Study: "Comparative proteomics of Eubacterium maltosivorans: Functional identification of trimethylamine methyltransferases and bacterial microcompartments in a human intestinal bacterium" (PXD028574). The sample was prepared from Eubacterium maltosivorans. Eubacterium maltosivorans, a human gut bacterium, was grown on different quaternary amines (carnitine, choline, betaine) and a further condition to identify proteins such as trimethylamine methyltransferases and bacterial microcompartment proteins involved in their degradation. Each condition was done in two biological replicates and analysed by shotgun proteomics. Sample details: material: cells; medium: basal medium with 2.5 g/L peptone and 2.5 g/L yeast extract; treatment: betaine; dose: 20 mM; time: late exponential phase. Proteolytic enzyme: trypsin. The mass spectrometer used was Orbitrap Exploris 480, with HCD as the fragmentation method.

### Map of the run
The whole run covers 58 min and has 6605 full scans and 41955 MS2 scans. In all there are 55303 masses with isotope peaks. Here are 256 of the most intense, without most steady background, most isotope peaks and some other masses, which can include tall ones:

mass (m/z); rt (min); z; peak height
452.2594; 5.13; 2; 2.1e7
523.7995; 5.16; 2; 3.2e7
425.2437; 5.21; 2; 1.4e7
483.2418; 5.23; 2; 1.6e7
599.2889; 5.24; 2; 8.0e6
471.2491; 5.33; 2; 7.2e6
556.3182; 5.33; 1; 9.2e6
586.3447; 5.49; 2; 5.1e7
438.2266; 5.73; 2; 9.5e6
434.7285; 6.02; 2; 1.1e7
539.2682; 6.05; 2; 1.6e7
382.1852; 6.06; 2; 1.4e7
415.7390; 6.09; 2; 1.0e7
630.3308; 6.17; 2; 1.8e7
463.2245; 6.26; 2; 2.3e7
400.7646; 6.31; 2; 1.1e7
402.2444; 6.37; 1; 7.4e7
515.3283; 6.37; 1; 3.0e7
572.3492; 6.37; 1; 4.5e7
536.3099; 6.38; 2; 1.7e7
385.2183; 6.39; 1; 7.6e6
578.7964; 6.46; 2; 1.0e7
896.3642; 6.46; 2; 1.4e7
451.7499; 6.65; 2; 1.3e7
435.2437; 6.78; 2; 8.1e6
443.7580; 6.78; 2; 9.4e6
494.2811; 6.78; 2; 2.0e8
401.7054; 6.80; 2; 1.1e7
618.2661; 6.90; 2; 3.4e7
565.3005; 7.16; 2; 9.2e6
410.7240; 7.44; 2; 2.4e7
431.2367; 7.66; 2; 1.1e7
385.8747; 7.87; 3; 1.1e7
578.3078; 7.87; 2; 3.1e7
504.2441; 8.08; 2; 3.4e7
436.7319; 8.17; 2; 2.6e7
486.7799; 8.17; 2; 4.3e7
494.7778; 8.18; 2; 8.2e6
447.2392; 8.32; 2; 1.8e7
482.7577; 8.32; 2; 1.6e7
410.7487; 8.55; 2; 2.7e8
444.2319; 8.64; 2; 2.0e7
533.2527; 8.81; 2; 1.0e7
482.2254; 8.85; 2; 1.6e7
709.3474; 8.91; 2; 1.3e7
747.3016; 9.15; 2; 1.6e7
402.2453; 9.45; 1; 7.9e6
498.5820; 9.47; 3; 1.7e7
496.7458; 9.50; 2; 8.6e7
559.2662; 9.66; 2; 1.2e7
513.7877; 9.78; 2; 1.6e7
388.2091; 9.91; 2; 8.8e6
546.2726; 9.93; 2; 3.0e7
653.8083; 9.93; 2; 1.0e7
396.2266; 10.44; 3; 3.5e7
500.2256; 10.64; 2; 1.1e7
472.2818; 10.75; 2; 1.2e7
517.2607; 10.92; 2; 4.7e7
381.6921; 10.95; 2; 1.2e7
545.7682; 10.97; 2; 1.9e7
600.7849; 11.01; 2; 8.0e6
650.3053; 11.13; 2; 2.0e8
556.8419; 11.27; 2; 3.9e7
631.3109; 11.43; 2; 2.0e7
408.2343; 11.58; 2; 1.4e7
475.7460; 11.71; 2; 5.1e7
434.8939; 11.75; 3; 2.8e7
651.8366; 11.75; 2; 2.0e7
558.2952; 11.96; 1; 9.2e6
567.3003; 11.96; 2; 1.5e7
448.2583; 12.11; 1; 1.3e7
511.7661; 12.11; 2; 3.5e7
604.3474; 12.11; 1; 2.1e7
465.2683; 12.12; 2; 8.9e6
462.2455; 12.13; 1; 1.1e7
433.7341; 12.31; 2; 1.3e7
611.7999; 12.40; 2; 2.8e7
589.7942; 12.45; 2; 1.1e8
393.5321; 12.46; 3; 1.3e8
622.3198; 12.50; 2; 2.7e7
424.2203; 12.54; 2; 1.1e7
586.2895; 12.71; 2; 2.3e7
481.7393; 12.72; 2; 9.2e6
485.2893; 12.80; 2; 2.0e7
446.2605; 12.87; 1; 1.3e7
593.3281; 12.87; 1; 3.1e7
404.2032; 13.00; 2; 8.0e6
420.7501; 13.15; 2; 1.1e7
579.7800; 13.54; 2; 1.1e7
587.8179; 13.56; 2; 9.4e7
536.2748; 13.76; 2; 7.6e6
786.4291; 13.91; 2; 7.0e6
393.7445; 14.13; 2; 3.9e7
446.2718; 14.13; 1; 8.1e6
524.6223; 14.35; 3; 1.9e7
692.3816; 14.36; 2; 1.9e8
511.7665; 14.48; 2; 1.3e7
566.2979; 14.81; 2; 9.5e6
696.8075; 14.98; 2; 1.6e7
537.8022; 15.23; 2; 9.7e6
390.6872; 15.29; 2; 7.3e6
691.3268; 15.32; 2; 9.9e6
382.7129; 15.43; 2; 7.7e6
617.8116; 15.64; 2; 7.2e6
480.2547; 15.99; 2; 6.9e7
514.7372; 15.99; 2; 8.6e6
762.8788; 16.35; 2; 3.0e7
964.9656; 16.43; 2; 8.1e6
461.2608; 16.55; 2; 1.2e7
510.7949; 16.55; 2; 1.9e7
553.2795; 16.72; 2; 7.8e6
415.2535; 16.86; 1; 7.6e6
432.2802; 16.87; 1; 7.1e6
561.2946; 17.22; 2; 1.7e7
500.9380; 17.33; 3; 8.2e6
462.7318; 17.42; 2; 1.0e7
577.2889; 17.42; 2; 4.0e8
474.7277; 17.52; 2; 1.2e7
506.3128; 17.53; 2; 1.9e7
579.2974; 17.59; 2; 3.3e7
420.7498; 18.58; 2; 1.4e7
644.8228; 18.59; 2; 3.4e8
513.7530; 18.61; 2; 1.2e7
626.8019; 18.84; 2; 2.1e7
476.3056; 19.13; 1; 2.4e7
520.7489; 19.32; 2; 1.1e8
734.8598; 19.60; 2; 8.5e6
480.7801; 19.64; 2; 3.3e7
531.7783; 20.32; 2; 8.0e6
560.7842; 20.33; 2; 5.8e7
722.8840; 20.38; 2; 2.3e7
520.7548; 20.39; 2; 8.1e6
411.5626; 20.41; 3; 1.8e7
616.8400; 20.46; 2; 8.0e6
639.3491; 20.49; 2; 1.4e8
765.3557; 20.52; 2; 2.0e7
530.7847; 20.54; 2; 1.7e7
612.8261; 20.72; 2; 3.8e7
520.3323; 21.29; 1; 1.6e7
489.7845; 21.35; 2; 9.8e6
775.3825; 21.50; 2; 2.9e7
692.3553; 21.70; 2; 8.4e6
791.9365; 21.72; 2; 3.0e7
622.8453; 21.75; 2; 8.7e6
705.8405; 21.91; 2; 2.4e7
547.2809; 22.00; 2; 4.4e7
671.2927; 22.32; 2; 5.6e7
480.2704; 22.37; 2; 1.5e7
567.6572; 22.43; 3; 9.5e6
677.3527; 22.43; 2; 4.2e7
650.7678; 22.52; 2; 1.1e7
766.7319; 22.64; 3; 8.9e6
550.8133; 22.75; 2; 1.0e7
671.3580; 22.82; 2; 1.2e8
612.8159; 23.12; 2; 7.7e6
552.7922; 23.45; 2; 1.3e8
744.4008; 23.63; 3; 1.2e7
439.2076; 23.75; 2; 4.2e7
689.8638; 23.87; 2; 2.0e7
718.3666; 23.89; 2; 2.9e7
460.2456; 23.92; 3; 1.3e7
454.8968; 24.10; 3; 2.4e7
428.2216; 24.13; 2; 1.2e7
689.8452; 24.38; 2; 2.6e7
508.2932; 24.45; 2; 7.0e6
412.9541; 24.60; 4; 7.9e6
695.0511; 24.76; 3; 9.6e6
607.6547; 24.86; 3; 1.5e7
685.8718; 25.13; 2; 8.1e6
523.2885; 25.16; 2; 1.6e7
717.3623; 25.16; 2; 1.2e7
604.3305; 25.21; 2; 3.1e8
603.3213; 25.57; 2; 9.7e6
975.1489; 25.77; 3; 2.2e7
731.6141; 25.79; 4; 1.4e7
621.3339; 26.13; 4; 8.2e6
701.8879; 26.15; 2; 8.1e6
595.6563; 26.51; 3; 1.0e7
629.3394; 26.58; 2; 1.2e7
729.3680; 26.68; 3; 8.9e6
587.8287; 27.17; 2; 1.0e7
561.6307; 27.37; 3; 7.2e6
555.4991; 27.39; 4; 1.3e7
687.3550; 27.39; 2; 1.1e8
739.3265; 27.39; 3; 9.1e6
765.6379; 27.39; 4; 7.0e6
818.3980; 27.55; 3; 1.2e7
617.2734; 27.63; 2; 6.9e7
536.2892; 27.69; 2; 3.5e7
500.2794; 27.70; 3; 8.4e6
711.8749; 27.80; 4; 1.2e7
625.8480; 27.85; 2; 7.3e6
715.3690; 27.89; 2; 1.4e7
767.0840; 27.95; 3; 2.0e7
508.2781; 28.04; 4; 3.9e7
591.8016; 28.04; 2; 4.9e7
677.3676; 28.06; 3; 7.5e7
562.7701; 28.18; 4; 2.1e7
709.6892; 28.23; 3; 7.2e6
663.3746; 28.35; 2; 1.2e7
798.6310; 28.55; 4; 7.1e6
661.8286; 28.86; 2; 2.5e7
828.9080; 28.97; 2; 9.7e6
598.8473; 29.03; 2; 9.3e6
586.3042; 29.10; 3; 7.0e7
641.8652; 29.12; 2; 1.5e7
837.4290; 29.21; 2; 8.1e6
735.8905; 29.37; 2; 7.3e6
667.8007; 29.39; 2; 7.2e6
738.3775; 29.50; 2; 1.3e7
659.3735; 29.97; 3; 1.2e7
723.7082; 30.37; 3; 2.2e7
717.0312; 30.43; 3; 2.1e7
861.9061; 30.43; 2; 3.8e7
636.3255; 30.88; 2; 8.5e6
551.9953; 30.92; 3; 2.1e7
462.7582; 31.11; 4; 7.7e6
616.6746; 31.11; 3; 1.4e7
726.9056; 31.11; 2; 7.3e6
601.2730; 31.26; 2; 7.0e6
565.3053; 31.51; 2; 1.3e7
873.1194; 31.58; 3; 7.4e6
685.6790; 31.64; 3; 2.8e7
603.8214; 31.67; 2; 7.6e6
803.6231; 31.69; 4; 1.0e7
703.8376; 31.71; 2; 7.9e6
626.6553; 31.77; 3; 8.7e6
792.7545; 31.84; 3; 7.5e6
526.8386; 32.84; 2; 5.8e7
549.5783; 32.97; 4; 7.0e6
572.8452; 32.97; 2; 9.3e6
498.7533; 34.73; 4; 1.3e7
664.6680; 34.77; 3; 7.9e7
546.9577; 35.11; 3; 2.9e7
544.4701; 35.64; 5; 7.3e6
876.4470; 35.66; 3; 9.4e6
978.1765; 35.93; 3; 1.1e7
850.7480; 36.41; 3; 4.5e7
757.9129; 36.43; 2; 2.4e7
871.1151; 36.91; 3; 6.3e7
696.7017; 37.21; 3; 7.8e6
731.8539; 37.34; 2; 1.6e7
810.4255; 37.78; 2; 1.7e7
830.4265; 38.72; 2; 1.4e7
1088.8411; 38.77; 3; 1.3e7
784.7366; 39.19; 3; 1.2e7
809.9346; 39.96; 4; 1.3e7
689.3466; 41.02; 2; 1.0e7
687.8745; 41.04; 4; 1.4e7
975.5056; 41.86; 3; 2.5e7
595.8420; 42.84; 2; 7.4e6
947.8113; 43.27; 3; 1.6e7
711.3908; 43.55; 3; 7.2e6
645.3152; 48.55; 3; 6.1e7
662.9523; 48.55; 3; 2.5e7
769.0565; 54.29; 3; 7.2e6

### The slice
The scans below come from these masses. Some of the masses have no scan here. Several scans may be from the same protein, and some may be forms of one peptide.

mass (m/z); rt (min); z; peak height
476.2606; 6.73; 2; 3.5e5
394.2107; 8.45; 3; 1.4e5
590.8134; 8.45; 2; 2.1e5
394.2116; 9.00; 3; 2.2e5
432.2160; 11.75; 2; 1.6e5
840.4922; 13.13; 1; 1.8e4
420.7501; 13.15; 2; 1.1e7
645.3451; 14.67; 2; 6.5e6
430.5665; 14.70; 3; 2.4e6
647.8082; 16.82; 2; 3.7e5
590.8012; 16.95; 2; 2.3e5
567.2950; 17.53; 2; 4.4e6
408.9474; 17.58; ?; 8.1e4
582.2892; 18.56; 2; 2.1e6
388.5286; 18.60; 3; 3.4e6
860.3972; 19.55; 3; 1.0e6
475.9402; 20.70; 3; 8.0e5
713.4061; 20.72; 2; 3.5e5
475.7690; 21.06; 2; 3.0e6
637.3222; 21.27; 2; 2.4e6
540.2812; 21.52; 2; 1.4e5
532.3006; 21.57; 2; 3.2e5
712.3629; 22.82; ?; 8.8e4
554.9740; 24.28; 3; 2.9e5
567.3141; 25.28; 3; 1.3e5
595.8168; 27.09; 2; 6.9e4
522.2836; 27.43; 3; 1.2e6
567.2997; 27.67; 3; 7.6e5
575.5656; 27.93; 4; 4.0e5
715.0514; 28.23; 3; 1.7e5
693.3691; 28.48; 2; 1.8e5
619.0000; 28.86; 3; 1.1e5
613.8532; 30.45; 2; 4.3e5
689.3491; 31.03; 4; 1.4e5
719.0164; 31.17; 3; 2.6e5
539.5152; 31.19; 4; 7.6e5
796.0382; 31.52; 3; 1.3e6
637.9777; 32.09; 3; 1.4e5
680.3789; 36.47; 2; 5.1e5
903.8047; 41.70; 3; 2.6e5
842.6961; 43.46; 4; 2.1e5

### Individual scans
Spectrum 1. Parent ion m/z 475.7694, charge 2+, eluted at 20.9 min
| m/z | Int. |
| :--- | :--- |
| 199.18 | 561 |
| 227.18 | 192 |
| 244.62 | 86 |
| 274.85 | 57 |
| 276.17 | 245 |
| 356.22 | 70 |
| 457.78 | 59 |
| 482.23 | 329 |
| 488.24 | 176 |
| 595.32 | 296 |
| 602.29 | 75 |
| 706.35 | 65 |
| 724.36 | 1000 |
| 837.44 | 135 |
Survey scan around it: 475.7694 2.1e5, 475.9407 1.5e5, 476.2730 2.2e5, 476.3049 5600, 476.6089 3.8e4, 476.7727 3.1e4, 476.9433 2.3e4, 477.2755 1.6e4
Interpreted peaks:
482.23	y4
595.32	y5 +I
724.36	y6 +E
837.44	y7 +I
227.18	b2 +LI
356.22	b3 +E
706.35	y6-H2O
199.18	a2
Peptide call: LIEIGSYR
Estimated probability: 99%
Other contenders: none found

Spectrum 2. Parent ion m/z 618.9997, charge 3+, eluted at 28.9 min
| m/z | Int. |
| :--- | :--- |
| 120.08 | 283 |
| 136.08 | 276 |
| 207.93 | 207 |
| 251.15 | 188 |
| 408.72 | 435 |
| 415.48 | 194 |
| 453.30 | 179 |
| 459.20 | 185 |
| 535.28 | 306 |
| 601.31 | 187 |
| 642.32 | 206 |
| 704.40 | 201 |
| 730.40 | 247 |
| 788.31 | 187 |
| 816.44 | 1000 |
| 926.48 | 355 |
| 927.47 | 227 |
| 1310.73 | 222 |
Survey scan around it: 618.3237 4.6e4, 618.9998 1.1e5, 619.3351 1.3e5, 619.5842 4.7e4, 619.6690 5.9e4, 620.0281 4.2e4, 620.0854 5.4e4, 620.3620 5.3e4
Interpreted peaks:
816.44	y7
408.72	y7^2+
251.15	b2 +HL
642.32	b5 +IYD
926.48	b9
120.08	F immonium
136.08	Y immonium
Peptide call: HLIYDIGGGIPGDRPFK
Estimated probability: 90%
Other contenders: none found

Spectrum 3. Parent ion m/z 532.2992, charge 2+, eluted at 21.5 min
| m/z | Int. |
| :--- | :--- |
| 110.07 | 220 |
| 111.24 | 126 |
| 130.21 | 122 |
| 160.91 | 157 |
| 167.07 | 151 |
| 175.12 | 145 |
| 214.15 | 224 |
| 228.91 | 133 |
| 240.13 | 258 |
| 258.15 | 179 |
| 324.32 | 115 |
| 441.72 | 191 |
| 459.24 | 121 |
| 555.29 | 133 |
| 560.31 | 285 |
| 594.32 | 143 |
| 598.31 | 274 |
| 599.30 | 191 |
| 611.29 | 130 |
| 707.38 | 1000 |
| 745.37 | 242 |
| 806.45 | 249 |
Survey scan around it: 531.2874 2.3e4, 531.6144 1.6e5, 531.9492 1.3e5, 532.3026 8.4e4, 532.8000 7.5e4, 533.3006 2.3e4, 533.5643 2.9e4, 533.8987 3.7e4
Interpreted peaks:
175.12	y1 +R
560.31	y6
707.38	y7 +F
806.45	y8 +V
258.15	b3 +GSL
240.13	b3-H2O
Peptide call: GSLVFVTGGAR
Estimated probability: 90%
Other contenders: none found

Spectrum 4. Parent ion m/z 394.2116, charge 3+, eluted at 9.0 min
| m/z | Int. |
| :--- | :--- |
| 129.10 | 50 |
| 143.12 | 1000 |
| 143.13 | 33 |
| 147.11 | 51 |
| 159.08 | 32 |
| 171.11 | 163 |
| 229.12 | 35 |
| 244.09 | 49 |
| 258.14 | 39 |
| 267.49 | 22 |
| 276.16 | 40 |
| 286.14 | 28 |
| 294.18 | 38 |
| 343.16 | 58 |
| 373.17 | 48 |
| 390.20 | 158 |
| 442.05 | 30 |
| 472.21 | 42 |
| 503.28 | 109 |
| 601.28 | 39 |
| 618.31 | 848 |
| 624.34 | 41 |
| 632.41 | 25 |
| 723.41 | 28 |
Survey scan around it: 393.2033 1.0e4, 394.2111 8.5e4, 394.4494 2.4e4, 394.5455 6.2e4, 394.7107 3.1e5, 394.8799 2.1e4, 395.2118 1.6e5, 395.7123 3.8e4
Interpreted peaks:
147.11	y1 +K
294.18	y2 +F
624.34	y5 +SKD
723.41	y6 +V
171.11	b2 +VA
286.14	b3 +D
129.10	y1-H2O
143.12	a2
258.14	a3
Peptide call: VADATVSKDFK
Estimated probability: 99%
Other contenders: none found

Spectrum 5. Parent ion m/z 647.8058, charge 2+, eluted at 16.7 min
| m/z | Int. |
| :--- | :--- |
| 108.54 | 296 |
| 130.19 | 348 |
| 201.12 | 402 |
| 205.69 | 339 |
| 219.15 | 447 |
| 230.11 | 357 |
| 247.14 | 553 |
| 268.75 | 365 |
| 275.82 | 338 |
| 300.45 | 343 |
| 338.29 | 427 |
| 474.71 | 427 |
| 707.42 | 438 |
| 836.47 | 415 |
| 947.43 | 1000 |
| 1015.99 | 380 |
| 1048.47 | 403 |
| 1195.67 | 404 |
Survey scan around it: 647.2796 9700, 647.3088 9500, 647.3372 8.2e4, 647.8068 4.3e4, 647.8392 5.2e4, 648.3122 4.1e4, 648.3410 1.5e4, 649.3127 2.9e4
Interpreted peaks:
947.43	y8
1048.47	y9 +T
247.14	b2 +VF
219.15	a2
Peptide call: VFTPQMDEATR
Estimated probability: 60%
Other contenders: none found

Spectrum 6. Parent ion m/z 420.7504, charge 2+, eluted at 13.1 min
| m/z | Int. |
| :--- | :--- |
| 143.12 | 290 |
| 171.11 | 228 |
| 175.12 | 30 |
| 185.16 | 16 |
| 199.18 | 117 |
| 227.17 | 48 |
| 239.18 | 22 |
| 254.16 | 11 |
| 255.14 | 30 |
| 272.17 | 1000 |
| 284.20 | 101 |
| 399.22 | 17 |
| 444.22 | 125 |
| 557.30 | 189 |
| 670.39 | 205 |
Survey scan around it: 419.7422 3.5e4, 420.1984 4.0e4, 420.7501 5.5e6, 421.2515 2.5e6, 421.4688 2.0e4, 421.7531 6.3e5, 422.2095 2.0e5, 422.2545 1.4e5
Interpreted peaks:
175.12	y1 +R
272.17	y2 +P
444.22	y4 +GD
557.30	y5 +I
670.39	y6 +I
171.11	b2 +AV
284.20	b3 +I
254.16	y2-H2O
255.14	y2-NH3
143.12	a2
199.18	internal II-CO
227.17	internal II
399.22	internal IIGD
Peptide call: AVIIGDPR
Estimated probability: 99%
Other contenders: none found

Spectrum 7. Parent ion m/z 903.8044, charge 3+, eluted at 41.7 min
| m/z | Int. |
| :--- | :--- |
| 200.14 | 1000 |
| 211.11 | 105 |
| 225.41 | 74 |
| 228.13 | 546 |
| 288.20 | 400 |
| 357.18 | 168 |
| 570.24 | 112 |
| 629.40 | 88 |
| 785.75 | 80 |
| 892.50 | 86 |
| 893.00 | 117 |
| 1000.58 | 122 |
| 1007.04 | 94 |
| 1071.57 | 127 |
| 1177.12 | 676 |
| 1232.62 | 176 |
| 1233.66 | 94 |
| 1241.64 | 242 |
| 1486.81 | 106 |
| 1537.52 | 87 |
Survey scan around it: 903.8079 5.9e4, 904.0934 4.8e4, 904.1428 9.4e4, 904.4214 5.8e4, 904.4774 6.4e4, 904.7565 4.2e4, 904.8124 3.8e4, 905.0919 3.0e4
Interpreted peaks:
288.20	y2 +IR
629.40	y5 +LLD
1000.58	y9
1486.81	y13
892.50	y16^2+ +ALL
1177.12	y21^2+
1241.64	y22^2+ +E
228.13	b2 +NI
357.18	b3 +E
1232.62	y22-H2O^2+
211.11	b2-NH3
200.14	a2
893.00	y16^2+ 13C
Peptide call: NIEPDELDALLEKNDGNTVLLDIR
Estimated probability: 90%
Other contenders: none found

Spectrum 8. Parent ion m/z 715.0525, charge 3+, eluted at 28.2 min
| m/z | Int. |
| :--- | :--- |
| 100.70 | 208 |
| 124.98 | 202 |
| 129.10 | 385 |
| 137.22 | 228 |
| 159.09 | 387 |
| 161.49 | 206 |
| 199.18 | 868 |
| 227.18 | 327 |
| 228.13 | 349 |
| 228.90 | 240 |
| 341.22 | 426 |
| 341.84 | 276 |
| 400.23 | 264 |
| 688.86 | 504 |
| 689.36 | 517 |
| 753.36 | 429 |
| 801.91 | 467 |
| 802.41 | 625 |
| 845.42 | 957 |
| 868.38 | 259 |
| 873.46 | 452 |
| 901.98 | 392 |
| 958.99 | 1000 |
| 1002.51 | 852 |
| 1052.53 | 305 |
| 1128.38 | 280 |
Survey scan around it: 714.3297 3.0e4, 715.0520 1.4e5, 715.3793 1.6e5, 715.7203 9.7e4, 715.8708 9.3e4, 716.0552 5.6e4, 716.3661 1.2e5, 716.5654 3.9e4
Interpreted peaks:
753.36	y6
868.38	y7 +D
688.86	y12^2+
801.91	y14^2+ +PE
845.42	y15^2+ +S
901.98	y16^2+ +I
958.99	y17^2+ +N
227.18	b2 +LI
341.22	b3 +N
199.18	a2
228.13	internal IN
689.36	y12^2+ 13C
802.41	y14^2+ 13C
Peptide call: LINISPEPVKIADETYGQR
Estimated probability: 90%
Other contenders: none found

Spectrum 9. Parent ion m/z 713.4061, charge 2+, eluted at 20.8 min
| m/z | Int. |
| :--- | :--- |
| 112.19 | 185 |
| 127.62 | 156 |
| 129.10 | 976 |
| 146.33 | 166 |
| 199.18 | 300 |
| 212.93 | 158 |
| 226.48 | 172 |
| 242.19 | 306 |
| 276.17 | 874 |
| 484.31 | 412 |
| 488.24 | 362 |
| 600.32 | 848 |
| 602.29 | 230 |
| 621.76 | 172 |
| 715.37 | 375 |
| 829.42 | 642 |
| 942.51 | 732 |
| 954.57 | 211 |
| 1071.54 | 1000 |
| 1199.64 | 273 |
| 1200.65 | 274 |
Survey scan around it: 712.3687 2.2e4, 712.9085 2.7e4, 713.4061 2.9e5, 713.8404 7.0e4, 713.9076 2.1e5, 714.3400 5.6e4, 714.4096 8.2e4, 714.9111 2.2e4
Interpreted peaks:
276.17	y2 +TR
488.24	y4 +PD
602.29	y5 +N
715.37	y6 +I
829.42	y7 +N
942.51	y8 +L
1071.54	y9 +E
1199.64	y10 +K
600.32	y10^2+
484.31	b4
199.18	a2
242.19	internal LK
1200.65	y10 13C
Peptide call: ILKELNINPDTR
Estimated probability: 99%
Other contenders: none found

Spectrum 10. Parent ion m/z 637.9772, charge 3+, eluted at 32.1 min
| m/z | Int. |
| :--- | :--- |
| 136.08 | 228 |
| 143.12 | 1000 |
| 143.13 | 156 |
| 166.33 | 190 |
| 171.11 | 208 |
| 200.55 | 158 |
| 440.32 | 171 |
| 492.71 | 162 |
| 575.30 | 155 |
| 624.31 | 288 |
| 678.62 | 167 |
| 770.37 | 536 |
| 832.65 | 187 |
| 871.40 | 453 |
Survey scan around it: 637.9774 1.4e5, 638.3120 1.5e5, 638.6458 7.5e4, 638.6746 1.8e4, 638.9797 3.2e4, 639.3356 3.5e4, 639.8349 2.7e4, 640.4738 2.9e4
Interpreted peaks:
624.31	y11^2+
770.37	y13^2+ +YE
871.40	y15^2+ +TT
171.11	b2 +GI
143.12	a2
136.08	Y immonium
Peptide call: GITTYEAADHYAMDIIK
Estimated probability: 60%
Other contenders: none found

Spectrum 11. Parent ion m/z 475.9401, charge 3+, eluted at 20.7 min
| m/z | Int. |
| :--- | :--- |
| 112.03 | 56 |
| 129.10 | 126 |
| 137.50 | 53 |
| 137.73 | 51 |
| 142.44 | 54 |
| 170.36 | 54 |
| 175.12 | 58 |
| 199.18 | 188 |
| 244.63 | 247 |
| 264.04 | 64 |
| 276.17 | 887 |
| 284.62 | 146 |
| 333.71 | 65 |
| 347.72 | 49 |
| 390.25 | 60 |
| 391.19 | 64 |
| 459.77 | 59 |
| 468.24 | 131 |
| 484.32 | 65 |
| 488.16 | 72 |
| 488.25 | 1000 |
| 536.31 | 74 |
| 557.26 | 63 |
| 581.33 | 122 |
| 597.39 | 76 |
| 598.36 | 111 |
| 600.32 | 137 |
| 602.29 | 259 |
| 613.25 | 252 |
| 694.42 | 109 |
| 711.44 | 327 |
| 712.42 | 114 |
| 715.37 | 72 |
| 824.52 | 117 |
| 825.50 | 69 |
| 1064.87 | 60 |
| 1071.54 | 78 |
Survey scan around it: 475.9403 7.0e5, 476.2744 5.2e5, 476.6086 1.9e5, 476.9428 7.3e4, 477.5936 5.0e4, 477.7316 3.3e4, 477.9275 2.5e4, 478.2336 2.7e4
Same neutral mass as scan 9, in a different charge state and at about the same time. Recurring here: that scan's y2, y4, y5, y6, y9 and y10^2+.
Interpreted peaks:
175.12	y1 +R
276.17	y2 +T
391.19	y3 +D
488.25	y4 +P
244.63	y4^2+
602.29	y5 +N
715.37	y6 +I
1071.54	y9 +ELN
600.32	y10^2+ +K
597.39	b5
711.44	b6 +N
824.52	b7 +I
694.42	b6-NH3
199.18	a2
Peptide call: ILKELNINPDTR
Estimated probability: 99%
Other contenders: none found

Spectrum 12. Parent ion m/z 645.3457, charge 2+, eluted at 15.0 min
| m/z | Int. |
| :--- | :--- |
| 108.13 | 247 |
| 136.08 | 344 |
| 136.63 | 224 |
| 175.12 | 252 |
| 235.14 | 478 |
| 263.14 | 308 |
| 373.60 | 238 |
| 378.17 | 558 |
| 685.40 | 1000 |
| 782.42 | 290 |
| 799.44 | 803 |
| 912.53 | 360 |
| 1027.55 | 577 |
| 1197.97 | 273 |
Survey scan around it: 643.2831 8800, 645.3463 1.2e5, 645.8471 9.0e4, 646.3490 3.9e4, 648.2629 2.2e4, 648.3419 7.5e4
Interpreted peaks:
175.12	y1 +R
685.40	y6
799.44	y7 +N
912.53	y8 +I
1027.55	y9 +D
263.14	b2 +VY
378.17	b3 +D
782.42	y7-NH3
235.14	a2
136.08	Y immonium
Peptide call: VYDINPDAVKR
Estimated probability: 99%
Other contenders: none found

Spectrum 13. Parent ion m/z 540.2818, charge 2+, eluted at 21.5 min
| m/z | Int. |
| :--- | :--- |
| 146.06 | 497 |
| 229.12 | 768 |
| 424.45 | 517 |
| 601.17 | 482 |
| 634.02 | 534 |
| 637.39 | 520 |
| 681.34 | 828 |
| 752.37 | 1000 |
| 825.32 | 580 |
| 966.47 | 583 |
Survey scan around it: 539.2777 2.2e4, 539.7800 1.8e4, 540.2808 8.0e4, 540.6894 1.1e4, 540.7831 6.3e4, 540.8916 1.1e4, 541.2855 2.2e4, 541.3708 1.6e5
Interpreted peaks:
681.34	y5
752.37	y6 +A
966.47	y8 +DV
229.12	b2 +ID
Peptide call: IDVAC[Propionamide]NFVK
Estimated probability: 70%
Other contenders: none found

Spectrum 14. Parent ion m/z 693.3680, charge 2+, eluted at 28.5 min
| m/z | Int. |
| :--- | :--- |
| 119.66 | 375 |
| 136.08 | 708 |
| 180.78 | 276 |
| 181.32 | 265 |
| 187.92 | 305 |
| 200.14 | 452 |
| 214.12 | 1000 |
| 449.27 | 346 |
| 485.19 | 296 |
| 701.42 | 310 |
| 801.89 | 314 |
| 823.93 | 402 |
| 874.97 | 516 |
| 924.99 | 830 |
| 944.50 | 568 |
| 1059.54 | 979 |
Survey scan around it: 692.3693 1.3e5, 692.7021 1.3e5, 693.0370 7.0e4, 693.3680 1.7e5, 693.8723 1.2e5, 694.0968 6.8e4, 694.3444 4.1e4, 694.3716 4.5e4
Interpreted peaks:
701.42	y7
944.50	y9 +NE
1059.54	y10 +D
214.12	b3 +GGV
Peptide call: GGVIDNEALADALK
Estimated probability: 90%
Other contenders: none found

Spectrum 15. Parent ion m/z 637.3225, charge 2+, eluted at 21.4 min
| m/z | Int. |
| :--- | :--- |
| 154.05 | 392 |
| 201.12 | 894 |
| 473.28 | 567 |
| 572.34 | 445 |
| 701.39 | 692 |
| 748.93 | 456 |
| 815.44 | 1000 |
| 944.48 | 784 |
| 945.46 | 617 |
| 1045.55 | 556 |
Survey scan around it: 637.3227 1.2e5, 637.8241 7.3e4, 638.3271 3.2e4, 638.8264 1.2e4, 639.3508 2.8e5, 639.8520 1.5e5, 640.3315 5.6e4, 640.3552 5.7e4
Interpreted peaks:
473.28	y4
572.34	y5 +V
701.39	y6 +E
815.44	y7 +N
944.48	y8 +E
201.12	a2
Peptide call: DLTENEVNALR
Estimated probability: 99%
Other contenders: none found

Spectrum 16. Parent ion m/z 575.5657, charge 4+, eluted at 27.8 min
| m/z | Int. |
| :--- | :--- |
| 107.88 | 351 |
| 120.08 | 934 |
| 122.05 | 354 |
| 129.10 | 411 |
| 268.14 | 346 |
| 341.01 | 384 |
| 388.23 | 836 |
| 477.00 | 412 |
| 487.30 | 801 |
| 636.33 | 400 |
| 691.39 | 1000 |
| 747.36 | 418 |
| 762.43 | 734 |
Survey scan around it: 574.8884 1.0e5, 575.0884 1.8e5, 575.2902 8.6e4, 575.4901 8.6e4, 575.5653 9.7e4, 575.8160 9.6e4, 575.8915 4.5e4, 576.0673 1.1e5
Interpreted peaks:
388.23	y3 +VNR
487.30	y4 +V
691.39	y6 +GF
762.43	y7 +A
120.08	F immonium
Peptide call: IATDIGKTPVQVNEAAGFVVNR
Estimated probability: 60%
Other contenders: none found

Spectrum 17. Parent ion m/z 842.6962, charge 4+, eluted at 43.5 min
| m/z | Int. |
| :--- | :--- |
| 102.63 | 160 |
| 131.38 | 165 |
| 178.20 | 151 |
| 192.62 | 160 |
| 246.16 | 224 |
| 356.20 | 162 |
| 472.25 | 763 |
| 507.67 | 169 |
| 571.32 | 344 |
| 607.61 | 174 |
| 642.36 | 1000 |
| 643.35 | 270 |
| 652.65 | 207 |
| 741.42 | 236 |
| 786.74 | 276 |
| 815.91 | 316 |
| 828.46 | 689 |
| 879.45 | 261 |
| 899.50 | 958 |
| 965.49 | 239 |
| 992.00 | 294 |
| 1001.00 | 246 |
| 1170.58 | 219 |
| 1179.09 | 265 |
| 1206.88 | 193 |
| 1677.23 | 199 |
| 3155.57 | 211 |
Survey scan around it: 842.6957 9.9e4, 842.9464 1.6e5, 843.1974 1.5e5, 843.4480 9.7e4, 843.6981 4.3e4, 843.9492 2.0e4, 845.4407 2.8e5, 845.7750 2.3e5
Interpreted peaks:
246.16	y2 +AR
472.25	y4 +PE
571.32	y5 +V
642.36	y6 +A
741.42	y7 +V
828.46	y8 +S
899.50	y9 +A
879.45	b16^2+
965.49	b18^2+ +AT
1001.00	b19^2+ +A
643.35	b12-H2O^2+
992.00	b19-H2O^2+
Peptide call: ANPHILDKVTVDYYGAATAINQLASVAVPEAR
Estimated probability: 90%
Other contenders: none found

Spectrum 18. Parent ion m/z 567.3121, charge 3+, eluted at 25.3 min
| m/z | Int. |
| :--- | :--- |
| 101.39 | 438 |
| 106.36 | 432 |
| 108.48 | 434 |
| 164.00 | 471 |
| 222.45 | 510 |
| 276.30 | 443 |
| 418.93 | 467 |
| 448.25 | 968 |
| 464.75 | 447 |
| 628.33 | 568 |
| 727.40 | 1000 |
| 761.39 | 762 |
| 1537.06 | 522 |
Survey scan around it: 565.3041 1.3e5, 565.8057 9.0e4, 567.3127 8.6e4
Interpreted peaks:
448.25	y4
761.39	y7 +ANQ
628.33	b6
727.40	b7 +V
Peptide call: VKDADVVVLANQPFGK
Estimated probability: 90%
Other contenders: none found

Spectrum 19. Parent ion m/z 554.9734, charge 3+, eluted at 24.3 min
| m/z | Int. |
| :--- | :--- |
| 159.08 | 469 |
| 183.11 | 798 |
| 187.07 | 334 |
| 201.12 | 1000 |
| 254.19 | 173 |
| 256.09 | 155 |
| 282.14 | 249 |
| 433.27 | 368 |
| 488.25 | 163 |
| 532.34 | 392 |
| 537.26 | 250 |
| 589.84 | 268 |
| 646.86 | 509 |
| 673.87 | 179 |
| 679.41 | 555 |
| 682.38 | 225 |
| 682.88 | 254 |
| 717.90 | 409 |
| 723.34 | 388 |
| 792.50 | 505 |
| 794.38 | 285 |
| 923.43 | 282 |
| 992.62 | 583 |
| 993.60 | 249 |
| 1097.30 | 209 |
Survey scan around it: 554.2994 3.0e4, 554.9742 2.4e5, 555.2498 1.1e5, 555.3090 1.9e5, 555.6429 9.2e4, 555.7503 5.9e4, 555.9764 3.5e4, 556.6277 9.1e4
Interpreted peaks:
433.27	y4
532.34	y5 +V
679.41	y6 +F
792.50	y7 +L
992.62	y9 +SI
589.84	y11^2+ +GE
646.86	y12^2+ +N
682.38	y13^2+ +A
717.90	y14^2+ +A
673.87	y13-NH3^2+
282.14	b3-H2O
201.12	a2
159.08	internal GT
187.07	internal GE
682.88	y13^2+ 13C
Peptide call: EVAANGESILFVGTKK
Estimated probability: 99%
Other contenders: none found

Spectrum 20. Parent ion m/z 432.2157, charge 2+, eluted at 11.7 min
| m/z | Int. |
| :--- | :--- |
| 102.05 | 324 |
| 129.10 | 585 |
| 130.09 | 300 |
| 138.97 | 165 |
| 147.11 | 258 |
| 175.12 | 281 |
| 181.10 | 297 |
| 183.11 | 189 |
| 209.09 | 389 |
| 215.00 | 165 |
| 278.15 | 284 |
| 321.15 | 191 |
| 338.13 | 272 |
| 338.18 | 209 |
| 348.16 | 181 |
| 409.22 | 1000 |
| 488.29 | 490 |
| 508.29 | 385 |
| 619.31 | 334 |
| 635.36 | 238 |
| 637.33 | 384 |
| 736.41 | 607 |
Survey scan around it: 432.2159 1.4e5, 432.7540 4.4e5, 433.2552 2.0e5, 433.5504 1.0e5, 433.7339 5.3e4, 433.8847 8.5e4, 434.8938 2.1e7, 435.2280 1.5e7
Interpreted peaks: none
Peptide call: unknown

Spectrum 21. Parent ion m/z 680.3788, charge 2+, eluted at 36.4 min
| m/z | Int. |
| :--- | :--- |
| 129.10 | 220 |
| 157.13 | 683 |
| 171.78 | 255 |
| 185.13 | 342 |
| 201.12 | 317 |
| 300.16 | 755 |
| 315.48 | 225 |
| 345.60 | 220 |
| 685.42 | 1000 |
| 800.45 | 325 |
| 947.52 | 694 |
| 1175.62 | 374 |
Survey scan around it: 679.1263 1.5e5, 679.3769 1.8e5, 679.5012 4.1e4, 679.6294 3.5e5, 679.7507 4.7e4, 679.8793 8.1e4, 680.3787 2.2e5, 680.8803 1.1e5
Interpreted peaks:
685.42	y6
800.45	y7 +D
947.52	y8 +F
185.13	b2 +AI
300.16	b3 +D
129.10	y1-H2O
157.13	a2
201.12	internal LS
Peptide call: AIDIFDPQLSLK
Estimated probability: 90%
Other contenders: none found

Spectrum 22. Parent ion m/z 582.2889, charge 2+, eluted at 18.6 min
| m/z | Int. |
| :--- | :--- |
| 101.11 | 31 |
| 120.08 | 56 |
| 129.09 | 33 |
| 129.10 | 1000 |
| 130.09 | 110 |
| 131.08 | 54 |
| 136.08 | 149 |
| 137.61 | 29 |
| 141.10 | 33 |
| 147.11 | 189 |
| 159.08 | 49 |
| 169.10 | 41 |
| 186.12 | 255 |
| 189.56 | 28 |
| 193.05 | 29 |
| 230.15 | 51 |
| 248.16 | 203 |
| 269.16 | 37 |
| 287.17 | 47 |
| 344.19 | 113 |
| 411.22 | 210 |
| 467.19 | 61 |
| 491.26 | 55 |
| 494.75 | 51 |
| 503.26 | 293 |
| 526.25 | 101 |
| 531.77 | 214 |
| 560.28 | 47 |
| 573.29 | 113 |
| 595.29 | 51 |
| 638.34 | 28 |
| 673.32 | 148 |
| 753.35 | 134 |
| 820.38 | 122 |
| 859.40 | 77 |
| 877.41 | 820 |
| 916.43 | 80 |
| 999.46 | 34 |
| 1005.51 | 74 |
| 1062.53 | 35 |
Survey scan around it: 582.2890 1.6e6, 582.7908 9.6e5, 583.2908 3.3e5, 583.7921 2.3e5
Interpreted peaks:
147.11	y1 +K
248.16	y2 +T
411.22	y3 +Y
526.25	y4 +D
673.32	y5 +F
820.38	y6 +F
877.41	y7 +G
1005.51	y8 +K
503.26	y8^2+
1062.53	y9 +G
531.77	y9^2+
159.08	b2 +TG
287.17	b3 +K
344.19	b4 +G
491.26	b5 +F
638.34	b6 +F
753.35	b7 +D
916.43	b8 +Y
129.10	y1-H2O
130.09	y1-NH3
230.15	y2-H2O
859.40	y7-H2O
494.75	y8-NH3^2+
269.16	b3-H2O
999.46	b9-H2O
131.08	a2
573.29	p-H2O^2+
186.12	internal GK
467.19	internal GFFD
101.11	K immonium
120.08	F immonium
136.08	Y immonium
Peptide call: TGKGFFDYTK
Estimated probability: 99%
Other contenders: none found

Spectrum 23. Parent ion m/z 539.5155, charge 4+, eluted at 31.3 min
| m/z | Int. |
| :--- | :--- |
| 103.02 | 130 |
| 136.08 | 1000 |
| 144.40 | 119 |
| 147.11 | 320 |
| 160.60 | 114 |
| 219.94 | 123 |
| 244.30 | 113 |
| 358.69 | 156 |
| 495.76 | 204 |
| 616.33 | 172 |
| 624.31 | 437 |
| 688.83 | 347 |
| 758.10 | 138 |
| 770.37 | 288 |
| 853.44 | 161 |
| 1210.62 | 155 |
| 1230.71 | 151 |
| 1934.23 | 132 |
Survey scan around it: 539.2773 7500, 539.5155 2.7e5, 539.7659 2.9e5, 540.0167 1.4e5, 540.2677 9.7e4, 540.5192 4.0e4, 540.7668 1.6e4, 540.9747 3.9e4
Interpreted peaks:
147.11	y1 +K
853.44	y7
495.76	y8^2+ +H
624.31	y11^2+ +AAD
688.83	y12^2+ +E
770.37	y13^2+ +Y
616.33	b6
136.08	Y immonium
Peptide call: DKGITTYEAADHYAMDIIK
Estimated probability: 90%
Other contenders: none found

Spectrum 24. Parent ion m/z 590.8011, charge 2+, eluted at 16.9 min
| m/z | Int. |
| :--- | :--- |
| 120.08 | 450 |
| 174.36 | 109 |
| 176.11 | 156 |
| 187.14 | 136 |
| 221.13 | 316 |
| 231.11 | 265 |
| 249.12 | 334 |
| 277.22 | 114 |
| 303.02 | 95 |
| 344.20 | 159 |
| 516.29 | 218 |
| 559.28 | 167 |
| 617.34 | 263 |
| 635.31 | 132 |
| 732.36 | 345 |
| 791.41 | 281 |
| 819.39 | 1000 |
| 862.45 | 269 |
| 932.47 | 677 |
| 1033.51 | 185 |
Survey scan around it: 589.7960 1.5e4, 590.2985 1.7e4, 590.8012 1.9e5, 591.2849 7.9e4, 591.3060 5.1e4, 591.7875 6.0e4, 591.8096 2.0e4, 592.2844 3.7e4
Interpreted peaks:
516.29	y5
617.34	y6 +T
732.36	y7 +D
819.39	y8 +S
932.47	y9 +L
1033.51	y10 +T
249.12	b2 +FT
231.11	b2-H2O
344.20	b3-H2O
221.13	a2
120.08	F immonium
Peptide call: FTLSDTAQAAR
Estimated probability: 99%
Other contenders: none found

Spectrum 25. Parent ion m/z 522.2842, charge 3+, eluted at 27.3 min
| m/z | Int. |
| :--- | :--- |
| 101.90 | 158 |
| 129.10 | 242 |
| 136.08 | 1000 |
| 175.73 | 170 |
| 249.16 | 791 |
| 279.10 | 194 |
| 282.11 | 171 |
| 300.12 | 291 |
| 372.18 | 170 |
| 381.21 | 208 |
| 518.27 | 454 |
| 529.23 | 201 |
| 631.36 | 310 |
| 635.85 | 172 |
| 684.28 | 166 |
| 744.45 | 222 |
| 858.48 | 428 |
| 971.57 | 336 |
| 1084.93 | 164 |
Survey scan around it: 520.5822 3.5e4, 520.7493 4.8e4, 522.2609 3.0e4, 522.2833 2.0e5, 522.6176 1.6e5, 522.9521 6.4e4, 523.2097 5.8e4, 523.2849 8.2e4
Interpreted peaks:
381.21	y3 +YAK
518.27	y4 +H
631.36	y5 +I
744.45	y6 +I
858.48	y7 +N
971.57	y8 +L
129.10	y1-H2O
635.85	y11-H2O^2+
249.16	a2
279.10	internal YD
136.08	Y immonium
Peptide call: IYDTTLNIIHYAK
Estimated probability: 99%
Other contenders: none found

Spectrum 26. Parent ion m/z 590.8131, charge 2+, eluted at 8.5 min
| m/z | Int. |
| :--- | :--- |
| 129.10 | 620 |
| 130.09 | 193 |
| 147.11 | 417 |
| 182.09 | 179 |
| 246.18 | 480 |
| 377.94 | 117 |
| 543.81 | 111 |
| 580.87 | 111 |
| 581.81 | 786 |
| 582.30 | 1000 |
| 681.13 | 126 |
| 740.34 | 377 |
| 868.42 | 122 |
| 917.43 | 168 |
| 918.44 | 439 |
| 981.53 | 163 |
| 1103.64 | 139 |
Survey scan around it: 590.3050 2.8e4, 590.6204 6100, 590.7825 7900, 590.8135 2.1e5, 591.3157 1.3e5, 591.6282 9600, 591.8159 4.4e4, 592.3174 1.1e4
Interpreted peaks:
147.11	y1 +K
246.18	y2 +V
740.34	y6
981.53	y8 +LK
129.10	y1-H2O
130.09	y1-NH3
182.09	b2-H2O
917.43	b8-H2O
581.81	p-H2O^2+
582.30	p-NH3^2+
Peptide call: QALKYESDVK
Estimated probability: 99%
Other contenders: none found

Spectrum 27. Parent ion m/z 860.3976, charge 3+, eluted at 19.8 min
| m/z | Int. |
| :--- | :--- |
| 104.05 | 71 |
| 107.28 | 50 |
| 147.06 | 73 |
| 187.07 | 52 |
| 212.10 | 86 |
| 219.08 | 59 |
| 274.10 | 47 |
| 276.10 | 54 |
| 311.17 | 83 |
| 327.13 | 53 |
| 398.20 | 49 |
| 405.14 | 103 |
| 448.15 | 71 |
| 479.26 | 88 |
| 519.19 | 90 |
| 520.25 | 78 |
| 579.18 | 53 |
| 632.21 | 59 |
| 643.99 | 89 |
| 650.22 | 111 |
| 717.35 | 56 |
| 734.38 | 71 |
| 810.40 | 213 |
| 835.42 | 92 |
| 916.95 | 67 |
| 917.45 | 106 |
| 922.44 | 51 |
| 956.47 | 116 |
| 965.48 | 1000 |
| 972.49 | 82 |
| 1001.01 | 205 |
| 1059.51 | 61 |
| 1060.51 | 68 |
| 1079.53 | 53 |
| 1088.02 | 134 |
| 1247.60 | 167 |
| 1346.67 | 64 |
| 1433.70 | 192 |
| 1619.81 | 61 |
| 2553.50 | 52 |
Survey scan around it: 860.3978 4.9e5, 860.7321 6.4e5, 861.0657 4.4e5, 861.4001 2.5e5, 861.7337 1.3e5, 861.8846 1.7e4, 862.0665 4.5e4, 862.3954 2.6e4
Interpreted peaks:
520.25	y6
734.38	y8 +TI
835.42	y9 +T
972.49	y10 +H
1059.51	y11 +S
1247.60	y13 +ST
1346.67	y14 +V
1433.70	y15 +S
717.35	y15^2+
1619.81	y17 +SV
810.40	y17^2+
916.95	y19^2+ +NV
965.48	y20^2+ +P
1001.01	y21^2+ +A
1088.02	y22^2+ +C[Propionamide]
219.08	b2 +MS
276.10	b3 +G
405.14	b4 +E
579.18	b5 +C[Propionamide]
650.22	b6 +A
956.47	y20-H2O^2+
1079.53	y22-NH3^2+
632.21	b6-H2O
187.07	internal GE
212.10	internal PN
274.10	internal SGE
311.17	internal PNV
398.20	internal PNVS
448.15	internal SGEC[Propionamide]
104.05	M immonium
917.45	y19^2+ 13C
1060.51	y11 13C
Peptide call: MSGEC[Propionamide]APNVSVSVSTSHTTISGGGSR
Estimated probability: 90%
Other contenders: none found

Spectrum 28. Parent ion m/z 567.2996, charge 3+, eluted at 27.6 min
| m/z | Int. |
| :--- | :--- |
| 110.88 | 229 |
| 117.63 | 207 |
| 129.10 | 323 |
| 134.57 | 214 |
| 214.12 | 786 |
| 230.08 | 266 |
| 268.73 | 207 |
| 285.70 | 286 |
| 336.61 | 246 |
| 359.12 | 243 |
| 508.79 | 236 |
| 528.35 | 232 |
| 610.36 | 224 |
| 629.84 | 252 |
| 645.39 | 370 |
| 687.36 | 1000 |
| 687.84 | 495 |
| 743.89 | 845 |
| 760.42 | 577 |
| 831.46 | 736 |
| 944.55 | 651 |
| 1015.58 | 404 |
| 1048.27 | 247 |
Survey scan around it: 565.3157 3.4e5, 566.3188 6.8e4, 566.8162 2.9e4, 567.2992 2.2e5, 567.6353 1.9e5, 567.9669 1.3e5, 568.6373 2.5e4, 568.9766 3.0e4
Interpreted peaks:
645.39	y6
760.42	y7 +D
831.46	y8 +A
944.55	y9 +L
1015.58	y10 +A
629.84	y12^2+ +NE
687.36	y13^2+ +D
743.89	y14^2+ +I
214.12	b3 +GGV
129.10	y1-H2O
230.08	internal DN
359.12	internal DNE
Peptide call: GGVIDNEALADALKEGK
Estimated probability: 99%
Other contenders: none found

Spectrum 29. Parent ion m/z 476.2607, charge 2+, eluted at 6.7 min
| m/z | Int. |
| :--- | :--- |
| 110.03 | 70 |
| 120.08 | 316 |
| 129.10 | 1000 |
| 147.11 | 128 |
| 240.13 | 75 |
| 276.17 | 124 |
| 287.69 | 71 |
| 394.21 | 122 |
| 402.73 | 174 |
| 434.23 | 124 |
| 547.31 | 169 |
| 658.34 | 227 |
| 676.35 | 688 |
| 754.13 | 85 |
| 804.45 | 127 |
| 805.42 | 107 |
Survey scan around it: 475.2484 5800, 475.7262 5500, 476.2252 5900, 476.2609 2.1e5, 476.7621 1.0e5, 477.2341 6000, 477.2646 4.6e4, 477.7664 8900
Interpreted peaks:
147.11	y1 +K
434.23	y4 +GTE
547.31	y5 +L
804.45	y7 +KE
402.73	y7^2+
276.17	b2 +FK
805.42	b7
129.10	y1-H2O
658.34	y6-H2O
394.21	y7-NH3^2+
120.08	F immonium
Peptide call: FKELGTEK
Estimated probability: 99%
Other contenders: none found

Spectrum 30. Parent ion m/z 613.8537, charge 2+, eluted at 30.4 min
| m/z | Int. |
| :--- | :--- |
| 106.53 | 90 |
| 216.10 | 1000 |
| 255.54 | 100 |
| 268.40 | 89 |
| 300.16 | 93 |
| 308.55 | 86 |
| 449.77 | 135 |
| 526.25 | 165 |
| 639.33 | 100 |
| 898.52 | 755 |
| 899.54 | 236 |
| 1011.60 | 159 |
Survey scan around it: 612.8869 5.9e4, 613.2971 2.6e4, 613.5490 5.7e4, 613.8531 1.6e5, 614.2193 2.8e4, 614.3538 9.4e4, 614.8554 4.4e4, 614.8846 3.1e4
Interpreted peaks:
898.52	y8
449.77	y8^2+
1011.60	y9 +L
216.10	b2 +TN
300.16	internal DIA
526.25	internal PEDIA
639.33	internal PEDIAL
Peptide call: TNLPEDIALLK
Estimated probability: 60%
Other contenders: none found

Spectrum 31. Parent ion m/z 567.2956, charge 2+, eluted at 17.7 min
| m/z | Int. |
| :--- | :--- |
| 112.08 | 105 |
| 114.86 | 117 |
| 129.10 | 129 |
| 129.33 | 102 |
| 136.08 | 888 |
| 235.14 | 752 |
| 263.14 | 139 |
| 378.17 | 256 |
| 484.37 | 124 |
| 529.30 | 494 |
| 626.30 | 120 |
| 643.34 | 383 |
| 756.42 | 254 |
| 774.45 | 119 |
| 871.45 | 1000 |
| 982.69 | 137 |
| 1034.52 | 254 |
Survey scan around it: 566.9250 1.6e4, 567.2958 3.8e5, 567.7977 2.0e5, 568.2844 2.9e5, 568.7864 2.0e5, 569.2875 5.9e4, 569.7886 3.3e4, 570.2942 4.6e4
Relative to scan 12, the neutral mass is about 156.10 Da lighter. Recurring here: scan 12's b2 and b3. Shifted by that mass: scan 12's y6 to 529.30 (y5 here), y7 to 643.34 (y6 here), y8 to 756.42 (y7 here), y9 to 871.45 (y8 here).
Interpreted peaks:
529.30	y5
643.34	y6 +N
756.42	y7 +I
871.45	y8 +D
1034.52	y9 +Y
263.14	b2 +VY
378.17	b3 +D
129.10	y1-H2O
235.14	a2
136.08	Y immonium
Peptide call: VYDINPDAVK
Estimated probability: 99%
Other contenders: none found

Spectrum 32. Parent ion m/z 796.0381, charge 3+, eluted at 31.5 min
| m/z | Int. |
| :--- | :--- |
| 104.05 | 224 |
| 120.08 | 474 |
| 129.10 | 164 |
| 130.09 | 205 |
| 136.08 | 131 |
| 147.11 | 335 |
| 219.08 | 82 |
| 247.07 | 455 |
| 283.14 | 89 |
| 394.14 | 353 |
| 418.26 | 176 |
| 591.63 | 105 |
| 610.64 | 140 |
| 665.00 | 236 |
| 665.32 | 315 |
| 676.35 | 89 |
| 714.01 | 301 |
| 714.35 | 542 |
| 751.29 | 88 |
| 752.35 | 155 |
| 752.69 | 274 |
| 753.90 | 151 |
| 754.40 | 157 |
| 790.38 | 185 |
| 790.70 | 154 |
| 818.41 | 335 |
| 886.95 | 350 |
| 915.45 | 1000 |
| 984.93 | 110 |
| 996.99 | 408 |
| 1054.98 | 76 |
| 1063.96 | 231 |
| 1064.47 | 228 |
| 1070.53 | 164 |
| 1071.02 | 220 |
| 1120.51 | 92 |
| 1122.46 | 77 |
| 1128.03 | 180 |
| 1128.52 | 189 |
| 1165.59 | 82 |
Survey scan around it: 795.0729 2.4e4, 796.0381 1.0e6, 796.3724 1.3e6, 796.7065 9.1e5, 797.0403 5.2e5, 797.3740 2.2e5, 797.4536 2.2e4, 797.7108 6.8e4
Interpreted peaks:
147.11	y1 +K
418.26	y4 +TGL
676.35	y6 +EE
1165.59	y10
753.90	y13^2+ +ELV
818.41	y14^2+ +E
886.95	y15^2+ +H
915.45	y16^2+ +G
996.99	y17^2+ +Y
665.00	y17^3+
714.01	y18^3+ +F
1128.03	y19^2+ +D
752.35	y19^3+
247.07	b2 +MD
394.14	b3 +F
751.29	b6 +YGH
1122.46	b9 +EEL
984.93	b16^2+
1063.96	b18^2+ +TG
1120.51	b19^2+ +L
129.10	y1-H2O
130.09	y1-NH3
219.08	a2
104.05	M immonium
120.08	F immonium
136.08	Y immonium
665.32	y17^3+ 13C
714.35	y18^3+ 13C
752.69	y19^3+ 13C
754.40	y13^2+ 13C
Peptide call: MDFYGHEELVFARDEETGLK
Estimated probability: 99%
Other contenders: none found

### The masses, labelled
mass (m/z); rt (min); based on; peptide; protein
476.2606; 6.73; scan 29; FKELGTEK; NADH-quinone oxidoreductase subunit NuoF (A0A4P9C6C5)
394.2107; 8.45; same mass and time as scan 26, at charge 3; QALKYESDVK; NADH-quinone oxidoreductase subunit NuoF (A0A4P9C6C5)
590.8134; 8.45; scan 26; QALKYESDVK; NADH-quinone oxidoreductase subunit NuoF (A0A4P9C6C5)
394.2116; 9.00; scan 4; VADATVSKDFK; PRC-barrel domain-containing protein (A0A4P9C7N3)
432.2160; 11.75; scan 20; unassigned; -
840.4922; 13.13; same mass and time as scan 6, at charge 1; AVIIGDPR; Glu/Leu/Phe/Val dehydrogenase (A0A4P9CF56)
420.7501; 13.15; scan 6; AVIIGDPR; Glu/Leu/Phe/Val dehydrogenase (A0A4P9CF56)
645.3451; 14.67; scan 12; VYDINPDAVKR; Glu/Leu/Phe/Val dehydrogenase (A0A4P9CF56)
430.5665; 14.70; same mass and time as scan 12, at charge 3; VYDINPDAVKR; Glu/Leu/Phe/Val dehydrogenase (A0A4P9CF56)
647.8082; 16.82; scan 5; VFTPQMDEATR (uncertain); glpK, if the peptide is right
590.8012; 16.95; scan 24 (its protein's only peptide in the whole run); FTLSDTAQAAR; ABC transporter ATP-binding protein (A0A4P9CES2) (rests on one peptide)
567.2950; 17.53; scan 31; VYDINPDAVK; Glu/Leu/Phe/Val dehydrogenase (A0A4P9CF56)
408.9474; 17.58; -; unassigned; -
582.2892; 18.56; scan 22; TGKGFFDYTK; 3-hydroxybutyryl-CoA dehydrogenase (A0A4P9CAI7)
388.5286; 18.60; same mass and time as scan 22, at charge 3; TGKGFFDYTK; 3-hydroxybutyryl-CoA dehydrogenase (A0A4P9CAI7)
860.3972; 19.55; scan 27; MSGEC[Propionamide]APNVSVSVSTSHTTISGGGSR; KRT1 of Homo sapiens (or a close relative), a contaminant
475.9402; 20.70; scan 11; ILKELNINPDTR; rpsM
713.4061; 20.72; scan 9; ILKELNINPDTR; rpsM
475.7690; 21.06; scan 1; LIEIGSYR; rpsM
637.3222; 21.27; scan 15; DLTENEVNALR; rpsM
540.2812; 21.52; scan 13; IDVAC[Propionamide]NFVK (uncertain); rpsB, if the peptide is right
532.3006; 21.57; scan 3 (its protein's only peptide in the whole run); GSLVFVTGGAR; Adenosylcobinamide kinase (A0A4P9CDG1) (rests on one peptide)
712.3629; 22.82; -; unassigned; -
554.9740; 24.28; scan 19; EVAANGESILFVGTKK; rpsB
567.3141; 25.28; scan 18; VKDADVVVLANQPFGK; Hydroxyacid dehydrogenase (A0A4P9C3H0)
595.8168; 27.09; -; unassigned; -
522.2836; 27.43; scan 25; IYDTTLNIIHYAK; Glu/Leu/Phe/Val dehydrogenase (A0A4P9CF56)
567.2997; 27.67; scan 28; GGVIDNEALADALKEGK; Hydroxyacid dehydrogenase (A0A4P9C3H0)
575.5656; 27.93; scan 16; IATDIGKTPVQVNEAAGFVVNR (uncertain); 3-hydroxybutyryl-CoA dehydrogenase (A0A4P9CAI7), if the peptide is right
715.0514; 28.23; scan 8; LINISPEPVKIADETYGQR; Transglutaminase (A0A4P9C6Z5)
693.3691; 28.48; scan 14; GGVIDNEALADALK; Hydroxyacid dehydrogenase (A0A4P9C3H0)
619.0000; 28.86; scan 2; HLIYDIGGGIPGDRPFK; NADH-quinone oxidoreductase subunit NuoF (A0A4P9C6C5)
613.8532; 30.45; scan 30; TNLPEDIALLK (uncertain); Transglutaminase (A0A4P9C6Z5), if the peptide is right
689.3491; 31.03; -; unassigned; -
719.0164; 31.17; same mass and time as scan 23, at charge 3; DKGITTYEAADHYAMDIIK; Glu/Leu/Phe/Val dehydrogenase (A0A4P9CF56)
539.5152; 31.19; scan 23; DKGITTYEAADHYAMDIIK; Glu/Leu/Phe/Val dehydrogenase (A0A4P9CF56)
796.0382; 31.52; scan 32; MDFYGHEELVFARDEETGLK; Glu/Leu/Phe/Val dehydrogenase (A0A4P9CF56)
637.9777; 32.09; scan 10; GITTYEAADHYAMDIIK (uncertain); Glu/Leu/Phe/Val dehydrogenase (A0A4P9CF56), if the peptide is right
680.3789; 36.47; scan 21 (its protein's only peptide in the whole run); AIDIFDPQLSLK; coaX (rests on one peptide)
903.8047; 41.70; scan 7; NIEPDELDALLEKNDGNTVLLDIR; Rhodanese-like domain-containing protein (A0A4P9C851)
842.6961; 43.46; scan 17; ANPHILDKVTVDYYGAATAINQLASVAVPEAR; frr

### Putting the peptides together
- Scans 1, 9, 11 and 15: 3 peptides of Small ribosomal subunit protein uS13 (rpsM, A0A4P9C8H4). These scans cover residues 33-44, 47-57 and 81-88 of its 122 residues.
- Scans 2, 26 and 29: 3 peptides of NADH-quinone oxidoreductase subunit NuoF (CPZ25_002045, A0A4P9C6C5). These scans cover residues 177-186, 337-344 and 373-389 of its 599 residues.
- Scans 6, 12, 23, 25, 31 and 32: 6 peptides of Glu/Leu/Phe/Val dehydrogenase (CPZ25_019405, A0A4P9CF56). These scans cover residues 7-26, 81-88, 198-208 and 312-343 of its 347 residues. Scan 10 may belong here too.
- Scans 14, 18 and 28: 3 peptides of Hydroxyacid dehydrogenase (CPZ25_000235, A0A4P9C3H0). These scans cover residues 47-62 and 236-252 of its 316 residues.